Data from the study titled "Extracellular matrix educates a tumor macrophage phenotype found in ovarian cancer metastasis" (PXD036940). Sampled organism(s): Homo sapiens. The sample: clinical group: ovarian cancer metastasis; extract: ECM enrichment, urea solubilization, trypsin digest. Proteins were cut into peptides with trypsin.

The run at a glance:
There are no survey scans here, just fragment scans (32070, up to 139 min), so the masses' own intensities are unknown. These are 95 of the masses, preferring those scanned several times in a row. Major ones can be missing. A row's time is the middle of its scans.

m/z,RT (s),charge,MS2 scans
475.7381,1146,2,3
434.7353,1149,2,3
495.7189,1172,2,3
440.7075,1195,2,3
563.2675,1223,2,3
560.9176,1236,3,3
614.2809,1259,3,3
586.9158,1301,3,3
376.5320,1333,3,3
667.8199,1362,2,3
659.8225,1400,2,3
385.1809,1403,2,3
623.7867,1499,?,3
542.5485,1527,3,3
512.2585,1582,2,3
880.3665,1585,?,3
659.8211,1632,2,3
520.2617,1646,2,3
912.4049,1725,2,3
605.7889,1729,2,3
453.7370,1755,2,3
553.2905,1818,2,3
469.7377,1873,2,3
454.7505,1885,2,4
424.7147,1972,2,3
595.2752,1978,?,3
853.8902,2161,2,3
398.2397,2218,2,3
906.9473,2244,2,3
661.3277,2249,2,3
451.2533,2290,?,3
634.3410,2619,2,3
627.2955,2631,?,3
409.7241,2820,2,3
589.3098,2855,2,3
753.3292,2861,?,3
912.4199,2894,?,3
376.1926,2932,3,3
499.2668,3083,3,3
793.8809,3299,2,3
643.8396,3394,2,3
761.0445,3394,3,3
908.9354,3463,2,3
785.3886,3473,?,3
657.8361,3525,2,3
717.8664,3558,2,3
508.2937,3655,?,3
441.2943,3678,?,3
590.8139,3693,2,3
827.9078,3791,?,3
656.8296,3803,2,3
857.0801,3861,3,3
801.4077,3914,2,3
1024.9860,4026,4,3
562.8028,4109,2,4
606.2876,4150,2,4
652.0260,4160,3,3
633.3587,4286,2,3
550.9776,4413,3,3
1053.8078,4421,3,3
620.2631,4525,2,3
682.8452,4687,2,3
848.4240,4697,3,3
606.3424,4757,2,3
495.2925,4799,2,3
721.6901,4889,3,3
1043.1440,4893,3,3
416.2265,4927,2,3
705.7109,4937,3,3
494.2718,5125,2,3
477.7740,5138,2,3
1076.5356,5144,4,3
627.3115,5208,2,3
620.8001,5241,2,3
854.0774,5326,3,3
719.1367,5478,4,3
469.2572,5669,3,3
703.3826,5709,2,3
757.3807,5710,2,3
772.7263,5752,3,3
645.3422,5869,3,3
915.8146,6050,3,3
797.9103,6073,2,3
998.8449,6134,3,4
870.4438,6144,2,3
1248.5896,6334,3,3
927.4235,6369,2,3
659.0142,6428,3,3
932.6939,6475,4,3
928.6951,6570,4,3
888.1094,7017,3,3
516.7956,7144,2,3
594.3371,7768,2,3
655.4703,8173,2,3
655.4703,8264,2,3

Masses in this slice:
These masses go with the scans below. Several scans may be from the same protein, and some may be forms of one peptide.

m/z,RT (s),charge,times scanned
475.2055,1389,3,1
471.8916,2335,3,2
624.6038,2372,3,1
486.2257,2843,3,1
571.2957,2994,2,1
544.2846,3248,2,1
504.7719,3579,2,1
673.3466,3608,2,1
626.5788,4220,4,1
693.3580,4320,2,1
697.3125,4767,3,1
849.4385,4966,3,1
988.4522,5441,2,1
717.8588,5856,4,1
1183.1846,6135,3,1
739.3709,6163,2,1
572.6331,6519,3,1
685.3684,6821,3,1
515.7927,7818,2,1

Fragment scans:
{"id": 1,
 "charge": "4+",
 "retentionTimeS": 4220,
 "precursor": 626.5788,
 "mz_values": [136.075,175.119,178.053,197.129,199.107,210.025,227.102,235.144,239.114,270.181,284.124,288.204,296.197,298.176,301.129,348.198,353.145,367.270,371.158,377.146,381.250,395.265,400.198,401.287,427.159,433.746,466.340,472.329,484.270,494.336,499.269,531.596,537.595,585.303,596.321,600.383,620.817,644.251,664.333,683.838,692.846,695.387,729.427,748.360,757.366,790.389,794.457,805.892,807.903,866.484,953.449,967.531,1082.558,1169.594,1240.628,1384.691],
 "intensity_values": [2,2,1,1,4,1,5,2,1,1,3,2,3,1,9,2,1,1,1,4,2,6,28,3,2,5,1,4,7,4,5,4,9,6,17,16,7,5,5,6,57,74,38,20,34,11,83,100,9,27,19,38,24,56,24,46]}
Likeliest peptide: YHVPVVVVPEGSASDTHEQAILR [99%]
Protein: Dolichyl-diphosphooligosaccharide--protein glycosyltransferase subunit 2 (RPN2, P04844)
Fragment matches:
ion	m/z
y15^2+	805.89
b7	794.46
b6	695.39
y13^2+	692.85
y10	1169.59
y13	1384.69
y8	967.53
y6	729.43
y14^2+	757.37
b3	400.20
y7	866.48
y9	1082.56
y11	1240.63
y14-H2O^2+	748.36
b5	596.32
y5	600.38
b2	301.13
y15^3+	537.60
y8^2+	484.27
y11^2+	620.82
internal-VPVV	395.27
y10^2+	585.30
y13-H2O^2+	683.84
y12^2+	664.33
y7^2+	433.75
internal-PE	227.10
y4	472.33
internal-PVVVV	494.34
internal-PE-CO	199.11
internal-VPV	296.20
internal-PEG	284.12
y3	401.29
immonium Y	136.08
y2	288.20
y1	175.12
b6^2+	348.20
internal-TH	239.11
internal-VP	197.13
internal-PEGS	371.16

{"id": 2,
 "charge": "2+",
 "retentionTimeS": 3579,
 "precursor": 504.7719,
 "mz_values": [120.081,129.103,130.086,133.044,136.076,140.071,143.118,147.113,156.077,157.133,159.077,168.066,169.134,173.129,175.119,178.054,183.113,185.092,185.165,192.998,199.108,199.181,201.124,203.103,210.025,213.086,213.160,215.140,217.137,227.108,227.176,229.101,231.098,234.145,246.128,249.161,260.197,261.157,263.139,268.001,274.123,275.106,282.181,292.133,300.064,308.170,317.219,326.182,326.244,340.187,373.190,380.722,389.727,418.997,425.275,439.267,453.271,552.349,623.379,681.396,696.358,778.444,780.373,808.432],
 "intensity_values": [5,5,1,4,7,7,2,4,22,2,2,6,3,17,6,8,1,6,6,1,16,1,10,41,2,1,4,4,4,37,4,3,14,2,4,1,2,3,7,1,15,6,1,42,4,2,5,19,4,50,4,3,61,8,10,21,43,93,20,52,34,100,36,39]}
Likeliest peptide: TEPELLVAH [99%]
Protein: Heme oxygenase 1 (HMOX1, P09601)
Fragment matches:
ion	m/z
y7	778.44
y5	552.35
y7^2+	389.73
y6	681.40
internal-PEL	340.19
internal-PELL	453.27
a2	203.10
y1	156.08
y4	439.27
internal-PELLVA	623.38
y3	326.18
b2	231.10
internal-LV-CO	185.17
internal-LV	213.16
internal-LL	227.18
internal-LLV	326.24
y7-H2O^2+	380.72
y3-H2O	308.17
b2-H2O	213.09
internal-LL-CO	199.18

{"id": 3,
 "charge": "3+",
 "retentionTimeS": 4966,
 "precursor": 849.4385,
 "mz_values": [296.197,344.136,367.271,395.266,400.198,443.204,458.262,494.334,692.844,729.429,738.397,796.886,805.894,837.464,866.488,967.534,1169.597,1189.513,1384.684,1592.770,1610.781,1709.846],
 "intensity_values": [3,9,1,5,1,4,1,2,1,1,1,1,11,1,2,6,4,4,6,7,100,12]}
Likeliest peptide: [Carbamyl]-YHVPVVVVPEGSASDTHEQAILR [40%]
Protein: Dolichyl-diphosphooligosaccharide--protein glycosyltransferase subunit 2 (RPN2, P04844), if the peptide is right
Fragment matches:
ion	m/z
y15	1610.78
y16	1709.85
y15^2+	805.89
b2	344.14
y15-H2O	1592.77
y8	967.53
y13	1384.68
internal-VPVV	395.27
y10	1169.60
b3	443.20
internal-VPV	296.20
internal-PVVVV	494.33
y7	866.49
b7	837.46
y6	729.43
y13^2+	692.84
y15-H2O^2+	796.89
b6	738.40

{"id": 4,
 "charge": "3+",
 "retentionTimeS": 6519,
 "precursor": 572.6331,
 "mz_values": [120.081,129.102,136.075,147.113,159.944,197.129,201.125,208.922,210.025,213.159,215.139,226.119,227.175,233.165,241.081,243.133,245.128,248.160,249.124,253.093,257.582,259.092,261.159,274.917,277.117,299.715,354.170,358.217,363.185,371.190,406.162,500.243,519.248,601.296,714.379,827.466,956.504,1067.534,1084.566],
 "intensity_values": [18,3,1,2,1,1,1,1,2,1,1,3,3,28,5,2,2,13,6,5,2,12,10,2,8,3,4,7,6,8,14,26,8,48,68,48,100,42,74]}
Likeliest peptide: LFEELQELLTHDTK [99%]
Protein: Heme oxygenase 1 (HMOX1, P09601)
Fragment matches:
ion	m/z
y8	956.50
y9	1084.57
y6	714.38
y5	601.30
y7	827.47
y9-NH3	1067.53
a2	233.17
y4	500.24
immonium F	120.08
internal-FEE	406.16
y2	248.16
internal-EE	259.09
b2	261.16
b4	519.25
internal-ELQ	371.19
internal-FE	277.12
internal-FE-CO	249.12
y3	363.19
internal-EE-H2O	241.08
internal-HD	253.09
y1-H2O	129.10
internal-LL	227.18
internal-EL	243.13
y1	147.11
internal-LT-H2O	197.13
internal-LT	215.14

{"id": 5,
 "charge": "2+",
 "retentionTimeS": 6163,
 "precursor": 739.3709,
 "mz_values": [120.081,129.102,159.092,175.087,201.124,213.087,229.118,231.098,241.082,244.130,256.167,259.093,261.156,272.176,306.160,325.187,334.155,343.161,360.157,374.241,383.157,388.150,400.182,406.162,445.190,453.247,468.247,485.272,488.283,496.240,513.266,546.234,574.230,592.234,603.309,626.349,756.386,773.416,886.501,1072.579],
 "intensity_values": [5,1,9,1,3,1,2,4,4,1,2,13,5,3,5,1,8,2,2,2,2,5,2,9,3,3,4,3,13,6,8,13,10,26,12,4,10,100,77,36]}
Likeliest peptide: EEFWLGLDNLNK [99%]
Protein: Tenascin (TNC, P24821)
Fragment matches:
ion	m/z
y7	773.42
y8	886.50
y9	1072.58
y4	488.28
b2	259.09
y5	603.31
y7-NH3	756.39
b4-H2O	574.23
b3	406.16
immonium W	159.09
internal-FW	334.16
b3-H2O	388.15
internal-FW-CO	306.16
y2	261.16
immonium F	120.08
b2-H2O	241.08
a2	231.10
internal-LD-CO	201.12
internal-LD	229.12
y3	374.24
internal-LDN	343.16
internal-GLDN	400.18
y1-H2O	129.10
y2-NH3	244.13

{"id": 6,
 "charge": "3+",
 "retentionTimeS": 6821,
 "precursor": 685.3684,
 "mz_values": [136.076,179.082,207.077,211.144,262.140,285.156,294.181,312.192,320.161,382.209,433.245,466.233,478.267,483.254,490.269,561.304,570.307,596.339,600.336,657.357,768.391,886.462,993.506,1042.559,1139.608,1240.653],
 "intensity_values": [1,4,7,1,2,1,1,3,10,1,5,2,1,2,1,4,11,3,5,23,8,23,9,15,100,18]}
Likeliest peptide: [Carbamyl]-YILGNPLTPGVTQGPQIDK [85%]
Protein: Aldehyde dehydrogenase 1A1 (ALDH1A1, P00352)
Fragment matches:
ion	m/z
y11	1139.61
y8	886.46
y6	657.36
y12	1240.65
y10	1042.56
y11^2+	570.31
b2	320.16
y7-NH3	768.39
b1	207.08
b3	433.25
y5	600.34
a1	179.08
y11-H2O^2+	561.30
internal-PLT	312.19
internal-PGVTQ	483.25
y2	262.14
immonium Y	136.08
b4	490.27
internal-LGN	285.16
internal-LGNP	382.21
internal-PL	211.14
internal-PLT-H2O	294.18

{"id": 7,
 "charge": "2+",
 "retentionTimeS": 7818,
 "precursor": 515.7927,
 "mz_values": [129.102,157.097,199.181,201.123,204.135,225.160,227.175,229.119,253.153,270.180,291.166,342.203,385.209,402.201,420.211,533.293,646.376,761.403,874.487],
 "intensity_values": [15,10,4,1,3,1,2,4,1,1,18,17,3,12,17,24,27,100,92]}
Likeliest peptide: [Carbamyl]-ILDLIESGK [80%]
Protein: Aldehyde dehydrogenase 1A1 (ALDH1A1, P00352), if the peptide is right
Fragment matches:
ion	m/z
y7	761.40
y8	874.49
y6	646.38
y5	533.29
y3	291.17
y4	420.21
internal-LDL	342.20
a1	129.10
y4-H2O	402.20
b1	157.10
internal-LD	229.12
internal-LI-CO	199.18
b3	385.21
y2	204.14
internal-LI	227.18
internal-LD-CO	201.12
b2	270.18

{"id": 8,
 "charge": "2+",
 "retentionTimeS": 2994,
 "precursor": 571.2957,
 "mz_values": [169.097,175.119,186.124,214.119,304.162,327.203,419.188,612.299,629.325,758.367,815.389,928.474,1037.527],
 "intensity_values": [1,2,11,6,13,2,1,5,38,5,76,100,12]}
Likeliest peptide: NVIGEPIDER [99%]
Protein: ATP synthase F(1) complex subunit beta, mitochondrial (ATP5F1B, P06576)
Fragment matches:
ion	m/z
y8	928.47
y7	815.39
y5	629.33
y2	304.16
a2	186.12
b2	214.12
y6	758.37
y5-NH3	612.30
b3	327.20
y1	175.12
y3	419.19

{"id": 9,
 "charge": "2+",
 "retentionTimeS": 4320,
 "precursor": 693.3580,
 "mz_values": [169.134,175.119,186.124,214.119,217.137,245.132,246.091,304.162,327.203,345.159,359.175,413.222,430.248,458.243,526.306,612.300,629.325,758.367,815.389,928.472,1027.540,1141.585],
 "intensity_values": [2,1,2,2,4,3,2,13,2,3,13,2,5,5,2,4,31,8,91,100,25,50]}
Against scan 8, this peptide measures about 244.12 Da heavier. Recurring here: scan 8's y1, y2, y5, y6, y7 and y8. Shifted by that mass: scan 8's b2 to 458.24 (b4 here).
Likeliest peptide: IMNVIGEPIDER [99%]
Protein: ATP synthase F(1) complex subunit beta, mitochondrial (ATP5F1B, P06576)
Fragment matches:
ion	m/z
y8	928.47
y7	815.39
y10	1141.59
y5	629.33
y9	1027.54
y2	304.16
b3	359.18
y6	758.37
a4	430.25
b4	458.24
y5-NH3	612.30
a2	217.14
b2	245.13
internal-MNV	345.16
internal-MN	246.09
internal-NV-CO	186.12
internal-NVI	327.20
internal-NV	214.12
y1	175.12

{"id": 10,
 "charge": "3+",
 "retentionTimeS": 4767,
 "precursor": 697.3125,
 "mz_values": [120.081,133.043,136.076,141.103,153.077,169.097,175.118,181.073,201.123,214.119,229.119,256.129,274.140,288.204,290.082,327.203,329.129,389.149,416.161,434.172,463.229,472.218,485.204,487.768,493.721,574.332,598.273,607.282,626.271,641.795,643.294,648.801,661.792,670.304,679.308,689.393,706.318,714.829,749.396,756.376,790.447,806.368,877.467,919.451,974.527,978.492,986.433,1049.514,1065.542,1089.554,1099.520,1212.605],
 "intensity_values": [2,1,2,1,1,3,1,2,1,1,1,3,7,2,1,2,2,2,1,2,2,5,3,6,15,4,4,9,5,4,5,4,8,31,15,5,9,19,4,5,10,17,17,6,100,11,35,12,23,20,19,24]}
Likeliest peptide: [Carbamyl]-HPHDIIDDINSGAVEC[Carbamidomethyl]PAS [85%]
Protein: Large ribosomal subunit protein uL11 (RPL12, P30050)
Fragment matches:
ion	m/z
b8	986.43
b12-H2O^2+	670.30
b9	1099.52
b13^2+	714.83
b8^2+	493.72
b12^2+	679.31
b13-NH3^2+	706.32
b10^2+	607.28
y3	274.14
b5	643.29
b6	756.38
b10-H2O^2+	598.27
b11-H2O^2+	641.80
y3-H2O	256.13
y4	434.17
internal-VEC[Carbamidomethyl]	389.15
b1	181.07
internal-C[Carbamidomethyl]PA	329.13
internal-PHDI	463.23
a1	153.08
y4-H2O	416.16
immonium C(cam)	133.04

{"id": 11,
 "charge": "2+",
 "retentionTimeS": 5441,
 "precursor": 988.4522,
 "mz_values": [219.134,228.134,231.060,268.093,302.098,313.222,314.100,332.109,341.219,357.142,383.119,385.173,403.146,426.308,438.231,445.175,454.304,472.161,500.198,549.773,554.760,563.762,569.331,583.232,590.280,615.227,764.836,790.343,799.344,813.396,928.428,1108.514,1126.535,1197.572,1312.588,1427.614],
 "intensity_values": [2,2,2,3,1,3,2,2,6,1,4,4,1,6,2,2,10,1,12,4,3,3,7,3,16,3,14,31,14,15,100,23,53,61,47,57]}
Likeliest peptide: LGLGIDEDDPTADDTSAAVT [99%]
Protein: Heat shock protein HSP 90-alpha (HSP90AA1, P07900)
Fragment matches:
ion	m/z
b9	928.43
b12	1197.57
b14	1427.61
b11	1126.54
b13	1312.59
b11-H2O	1108.51
b8	813.40
internal-PTADD	500.20
b5	454.30
b6	569.33
a5	426.31
b4	341.22
internal-DPTA	385.17
a4	313.22
y2	219.13
internal-DDT	332.11
internal-DDT-H2O	314.10
internal-GLG	228.13
internal-DD	231.06
internal-TADD	403.15
internal-ADD	302.10

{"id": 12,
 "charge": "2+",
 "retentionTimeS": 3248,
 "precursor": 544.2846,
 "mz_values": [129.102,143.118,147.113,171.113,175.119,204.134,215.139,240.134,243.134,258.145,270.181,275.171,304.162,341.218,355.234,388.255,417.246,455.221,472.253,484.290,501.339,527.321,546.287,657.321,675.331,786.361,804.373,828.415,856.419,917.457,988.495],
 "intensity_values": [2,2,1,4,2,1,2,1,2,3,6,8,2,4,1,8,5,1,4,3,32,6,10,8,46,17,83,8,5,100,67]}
Likeliest peptide: VALEEEIER [99%]
Protein: Heme oxygenase 1 (HMOX1, P09601)
Fragment matches:
ion	m/z
y7	917.46
y6	804.37
y8	988.50
y5	675.33
y6-H2O	786.36
y4	546.29
y5-H2O	657.32
y3	417.25
b2	171.11
y1	175.12
internal-LE-CO	215.14
internal-LE	243.13
a2	143.12
y2	304.16

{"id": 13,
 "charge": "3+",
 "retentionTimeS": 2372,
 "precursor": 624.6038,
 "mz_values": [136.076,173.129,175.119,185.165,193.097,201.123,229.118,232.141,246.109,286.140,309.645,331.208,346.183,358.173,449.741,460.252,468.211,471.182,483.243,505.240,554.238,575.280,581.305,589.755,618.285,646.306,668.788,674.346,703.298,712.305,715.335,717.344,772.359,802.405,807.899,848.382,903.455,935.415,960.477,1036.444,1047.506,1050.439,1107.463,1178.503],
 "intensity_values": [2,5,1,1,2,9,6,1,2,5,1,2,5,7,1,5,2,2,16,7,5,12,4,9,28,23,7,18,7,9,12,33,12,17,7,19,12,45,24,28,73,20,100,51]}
Likeliest peptide: VEGYSGTAGDSMAYHNGR [99%]
Protein: Tenascin (TNC, P24821)
Fragment matches:
ion	m/z
y10	1107.46
y11	1178.50
y8	935.42
y6	717.34
y5	646.31
y9	1050.44
y7	848.38
y4	483.24
a2	201.12
y14^2+	712.31
y11^2+	589.76
y13^2+	668.79
y14-H2O^2+	703.30
b2	229.12
y10^2+	554.24
y3	346.18
b3	286.14
immonium Y	136.08
internal-SGT	246.11
y8^2+	468.21
y1	175.12
y2	232.14

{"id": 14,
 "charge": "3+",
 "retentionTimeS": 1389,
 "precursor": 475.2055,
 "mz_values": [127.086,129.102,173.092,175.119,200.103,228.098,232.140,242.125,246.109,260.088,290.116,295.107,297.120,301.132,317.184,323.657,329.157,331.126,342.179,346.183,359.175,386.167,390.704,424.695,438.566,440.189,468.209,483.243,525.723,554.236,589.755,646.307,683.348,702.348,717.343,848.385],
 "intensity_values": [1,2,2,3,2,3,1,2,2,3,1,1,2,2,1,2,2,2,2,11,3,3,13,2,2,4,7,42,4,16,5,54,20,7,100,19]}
Relative to scan 13, the neutral mass is about 448.19 Da lighter. Recurring here: that scan's y3, y4, y5, y6, y7, y8^2+, y10^2+ and y11^2+.
Likeliest peptide: SGTAGDSMAYHNGR [99%]
Protein: Tenascin (TNC, P24821)
Fragment matches:
ion	m/z
y6	717.34
y5	646.31
y4	483.24
y7	848.39
y10^2+	554.24
y3	346.18
y8^2+	468.21
y11^2+	589.76
y9^2+	525.72
y6^2+	359.18
y1	175.12
internal-GDS	260.09
b3-H2O	228.10
internal-AGDS	331.13
y3-NH3	329.16
y7^2+	424.70
internal-TA	173.09
y5^2+	323.66
y4^2+	242.13
b3	246.11
internal-YH	301.13
y2	232.14
internal-SMA	290.12

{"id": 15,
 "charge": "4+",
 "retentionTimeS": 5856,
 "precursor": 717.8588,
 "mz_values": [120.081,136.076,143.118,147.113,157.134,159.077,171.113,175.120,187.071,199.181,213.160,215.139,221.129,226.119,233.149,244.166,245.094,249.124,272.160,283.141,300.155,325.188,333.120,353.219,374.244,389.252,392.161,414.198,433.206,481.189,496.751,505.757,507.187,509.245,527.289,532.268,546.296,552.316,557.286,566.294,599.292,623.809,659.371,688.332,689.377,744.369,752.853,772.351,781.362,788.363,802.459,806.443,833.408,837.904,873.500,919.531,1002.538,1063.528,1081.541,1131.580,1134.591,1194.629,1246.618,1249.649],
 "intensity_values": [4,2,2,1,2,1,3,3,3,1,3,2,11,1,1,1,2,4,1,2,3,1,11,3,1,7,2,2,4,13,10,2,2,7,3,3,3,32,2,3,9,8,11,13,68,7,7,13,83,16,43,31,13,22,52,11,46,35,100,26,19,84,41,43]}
Likeliest peptide: TFVNHPQVSALLGEEDEEALHYLTR [99%]
Protein: Protein SET (SET, Q01105)
Fragment matches:
ion	m/z
b10	1081.54
b11	1194.63
y13^2+	781.36
y5	689.38
y7	873.50
y8	1002.54
y6	802.46
y10	1246.62
b10-H2O	1063.53
y4	552.32
y9	1131.58
y14^2+	837.90
y11^2+	688.33
y13-H2O^2+	772.35
a2	221.13
b9-H2O^2+	496.75
b5	599.29
y10^2+	623.81
y12^2+	752.85
y3	389.25
immonium F	120.08
b2	249.12
internal-GE	187.07
y1	175.12
b10-H2O^2+	532.27
b5^2+	300.16
internal-LG	171.11
y9^2+	566.29
y9-H2O^2+	557.29
b9^2+	505.76
internal-LG-CO	143.12
immonium Y	136.08
internal-LT	215.14
internal-PQ	226.12
internal-SA	159.08
internal-SAL	272.16
internal-PQV	325.19

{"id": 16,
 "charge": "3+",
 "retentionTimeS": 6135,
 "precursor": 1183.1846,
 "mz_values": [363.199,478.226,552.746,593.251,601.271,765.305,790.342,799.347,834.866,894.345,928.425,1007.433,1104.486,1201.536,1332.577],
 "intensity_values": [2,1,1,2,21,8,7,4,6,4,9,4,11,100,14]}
Likeliest peptide: LGLGIDEDDPTADDTSAAVTEEMPPLEGDDDTSR [90%]
Protein: Heat shock protein HSP 90-alpha (HSP90AA1, P07900)
Fragment matches:
ion	m/z
y11	1201.54
y11^2+	601.27
y12	1332.58
y10	1104.49
b9	928.43
y7	765.31
y8	894.35
y9	1007.43
y5	593.25
y3	363.20
y4	478.23
y10^2+	552.75

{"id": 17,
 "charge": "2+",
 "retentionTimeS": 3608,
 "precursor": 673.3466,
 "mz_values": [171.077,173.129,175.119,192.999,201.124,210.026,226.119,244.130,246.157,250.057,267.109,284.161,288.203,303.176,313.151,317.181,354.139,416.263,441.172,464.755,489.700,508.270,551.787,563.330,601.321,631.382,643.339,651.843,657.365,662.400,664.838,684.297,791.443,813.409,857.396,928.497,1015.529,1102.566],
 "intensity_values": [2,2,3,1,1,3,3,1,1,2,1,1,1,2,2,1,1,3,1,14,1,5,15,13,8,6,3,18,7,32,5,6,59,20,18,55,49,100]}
Likeliest peptide: [Carbamyl]-TVSSHEVFLQR [90%]
Protein: Sorting nexin-5 (SNX5, Q9Y5X3)
Fragment matches:
ion	m/z
y9	1102.57
y6	791.44
y7	928.50
y8	1015.53
y5	662.40
y9^2+	551.79
y7^2+	464.76
y4	563.33
y10^2+	601.32
b6	684.30
prec-NH3^2+	664.84
y8^2+	508.27
b2-H2O	226.12
y3	416.26
y1	175.12
b3-H2O	313.15
y2	303.18
internal-SSHE	441.17
internal-SHE	354.14
internal-HE	267.11
b2	244.13

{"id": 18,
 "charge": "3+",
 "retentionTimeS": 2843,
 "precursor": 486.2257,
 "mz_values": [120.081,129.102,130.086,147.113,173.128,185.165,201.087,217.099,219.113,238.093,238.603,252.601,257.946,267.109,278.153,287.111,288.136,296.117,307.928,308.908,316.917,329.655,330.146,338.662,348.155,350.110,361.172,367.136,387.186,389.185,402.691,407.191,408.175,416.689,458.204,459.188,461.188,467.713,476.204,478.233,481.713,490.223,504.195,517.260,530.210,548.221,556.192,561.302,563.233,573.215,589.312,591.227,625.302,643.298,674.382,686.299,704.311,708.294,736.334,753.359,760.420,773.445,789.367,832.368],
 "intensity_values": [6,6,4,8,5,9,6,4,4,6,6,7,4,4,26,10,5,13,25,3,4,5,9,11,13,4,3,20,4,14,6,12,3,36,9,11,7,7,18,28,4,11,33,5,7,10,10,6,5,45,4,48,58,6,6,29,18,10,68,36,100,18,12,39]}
Likeliest peptide: [Carbamyl]-GHEHSIQFAEMK [90%]
Protein: Tenascin (TNC, P24821)
Fragment matches:
ion	m/z
y6-NH3	736.33
y5	625.30
b5	591.23
b5-H2O	573.22
b7	832.37
b7^2+	416.69
y6	753.36
b4	504.20
b6-H2O	686.30
y4	478.23
y2	278.15
b3	367.14
b6	704.31
y3-H2O	389.19
b5^2+	296.12
internal-FAE	348.16
y3	407.19
b8^2+	490.22
b5-H2O^2+	287.11
internal-FAE-H2O	330.15
y1	147.11
b4^2+	252.60
y1-H2O	129.10
immonium F	120.08
b2	238.09
internal-AE	201.09
a5	563.23
y1-NH3	130.09
b8-NH3^2+	481.71
internal-HE	267.11
internal-FA	219.11
b7-NH3^2+	408.18

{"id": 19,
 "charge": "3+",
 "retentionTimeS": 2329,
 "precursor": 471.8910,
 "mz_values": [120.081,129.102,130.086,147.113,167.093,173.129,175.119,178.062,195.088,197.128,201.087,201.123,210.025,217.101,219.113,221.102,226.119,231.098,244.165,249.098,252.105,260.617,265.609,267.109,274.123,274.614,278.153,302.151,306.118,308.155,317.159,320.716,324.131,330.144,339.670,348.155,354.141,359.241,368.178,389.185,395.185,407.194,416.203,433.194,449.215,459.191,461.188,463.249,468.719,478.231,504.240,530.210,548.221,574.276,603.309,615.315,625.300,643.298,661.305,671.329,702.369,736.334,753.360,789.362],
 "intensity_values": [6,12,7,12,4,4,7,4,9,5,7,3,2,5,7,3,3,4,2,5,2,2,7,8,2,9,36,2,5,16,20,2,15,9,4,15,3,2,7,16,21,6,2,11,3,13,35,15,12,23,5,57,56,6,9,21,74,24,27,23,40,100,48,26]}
Relative to scan 18, the neutral mass is about 43.00 Da lighter. Recurring here: scan 18's y1, y2, y3, y4, y5 and y6. Shifted by that mass, divided by the ion's charge: scan 18's b2 to 195.09, b3 to 324.13, b4 to 461.19, b4^2+ to 231.10, b5 to 548.22.
Likeliest peptide: GHEHSIQFAEMK [99%]
Protein: Tenascin (TNC, P24821)
Fragment matches:
ion	m/z
y6-NH3	736.33
y5	625.30
b5-H2O	530.21
b5	548.22
y6	753.36
y2	278.15
b4	461.19
b6	661.31
b7	789.36
b6-H2O	643.30
y4	478.23
b7^2+	395.19
y3-H2O	389.19
b3	324.13
internal-FAE	348.16
y1	147.11
b8^2+	468.72
y1-H2O	129.10
a4	433.19
b2	195.09
internal-FAE-H2O	330.14
b5^2+	274.61
internal-HE	267.11
y1-NH3	130.09
internal-FA	219.11
internal-AE	201.09
b5-H2O^2+	265.61
y6-H2O^2+	368.18
immonium F	120.08
y3	407.19
b9^2+	504.24
b3-H2O	306.12
internal-HE-H2O	249.10
b4^2+	231.10
internal-SI-CO	173.13
a2	167.09
internal-EHS	354.14
internal-SI	201.12

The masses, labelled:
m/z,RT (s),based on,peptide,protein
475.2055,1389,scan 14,SGTAGDSMAYHNGR,TNC
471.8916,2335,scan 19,GHEHSIQFAEMK,TNC
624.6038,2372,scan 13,VEGYSGTAGDSMAYHNGR,TNC
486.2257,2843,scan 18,[Carbamyl]-GHEHSIQFAEMK,TNC
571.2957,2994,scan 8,NVIGEPIDER,ATP5F1B
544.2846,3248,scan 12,VALEEEIER,HMOX1
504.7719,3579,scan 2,TEPELLVAH,HMOX1
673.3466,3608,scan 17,[Carbamyl]-TVSSHEVFLQR,SNX5
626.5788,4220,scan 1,YHVPVVVVPEGSASDTHEQAILR,RPN2
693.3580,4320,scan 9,IMNVIGEPIDER,ATP5F1B
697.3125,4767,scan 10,[Carbamyl]-HPHDIIDDINSGAVEC[Carbamidomethyl]PAS,RPL12
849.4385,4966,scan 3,[Carbamyl]-YHVPVVVVPEGSASDTHEQAILR (only a guess),"RPN2, if the peptide is right"
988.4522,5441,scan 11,LGLGIDEDDPTADDTSAAVT,HSP90AA1
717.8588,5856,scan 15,TFVNHPQVSALLGEEDEEALHYLTR,SET
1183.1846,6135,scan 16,LGLGIDEDDPTADDTSAAVTEEMPPLEGDDDTSR,HSP90AA1
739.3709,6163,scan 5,EEFWLGLDNLNK,TNC
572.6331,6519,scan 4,LFEELQELLTHDTK,HMOX1
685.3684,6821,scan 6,[Carbamyl]-YILGNPLTPGVTQGPQIDK,ALDH1A1
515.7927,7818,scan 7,[Carbamyl]-ILDLIESGK (uncertain),"ALDH1A1, if the peptide is right"

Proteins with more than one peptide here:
- Scans 2, 4 and 12: 3 peptides of Heme oxygenase 1 (HMOX1, P09601). These scans cover residues 59-67, 124-132 and 213-226 of its 288 residues.
- Scans 5, 13, 14, 18 and 19: 4 peptides of Tenascin (TNC, P24821). These scans cover residues 2052-2063, 2103-2120 and 2174-2185 of its 2201 residues.
- Scans 8 and 9: 2 peptides of ATP synthase F(1) complex subunit beta, mitochondrial (ATP5F1B, P06576). These scans cover residues 144-155 of its 529 residues.
- Scans 11 and 16: 2 peptides of Heat shock protein HSP 90-alpha (HSP90AA1, P07900). These scans cover residues 694-727 of its 732 residues.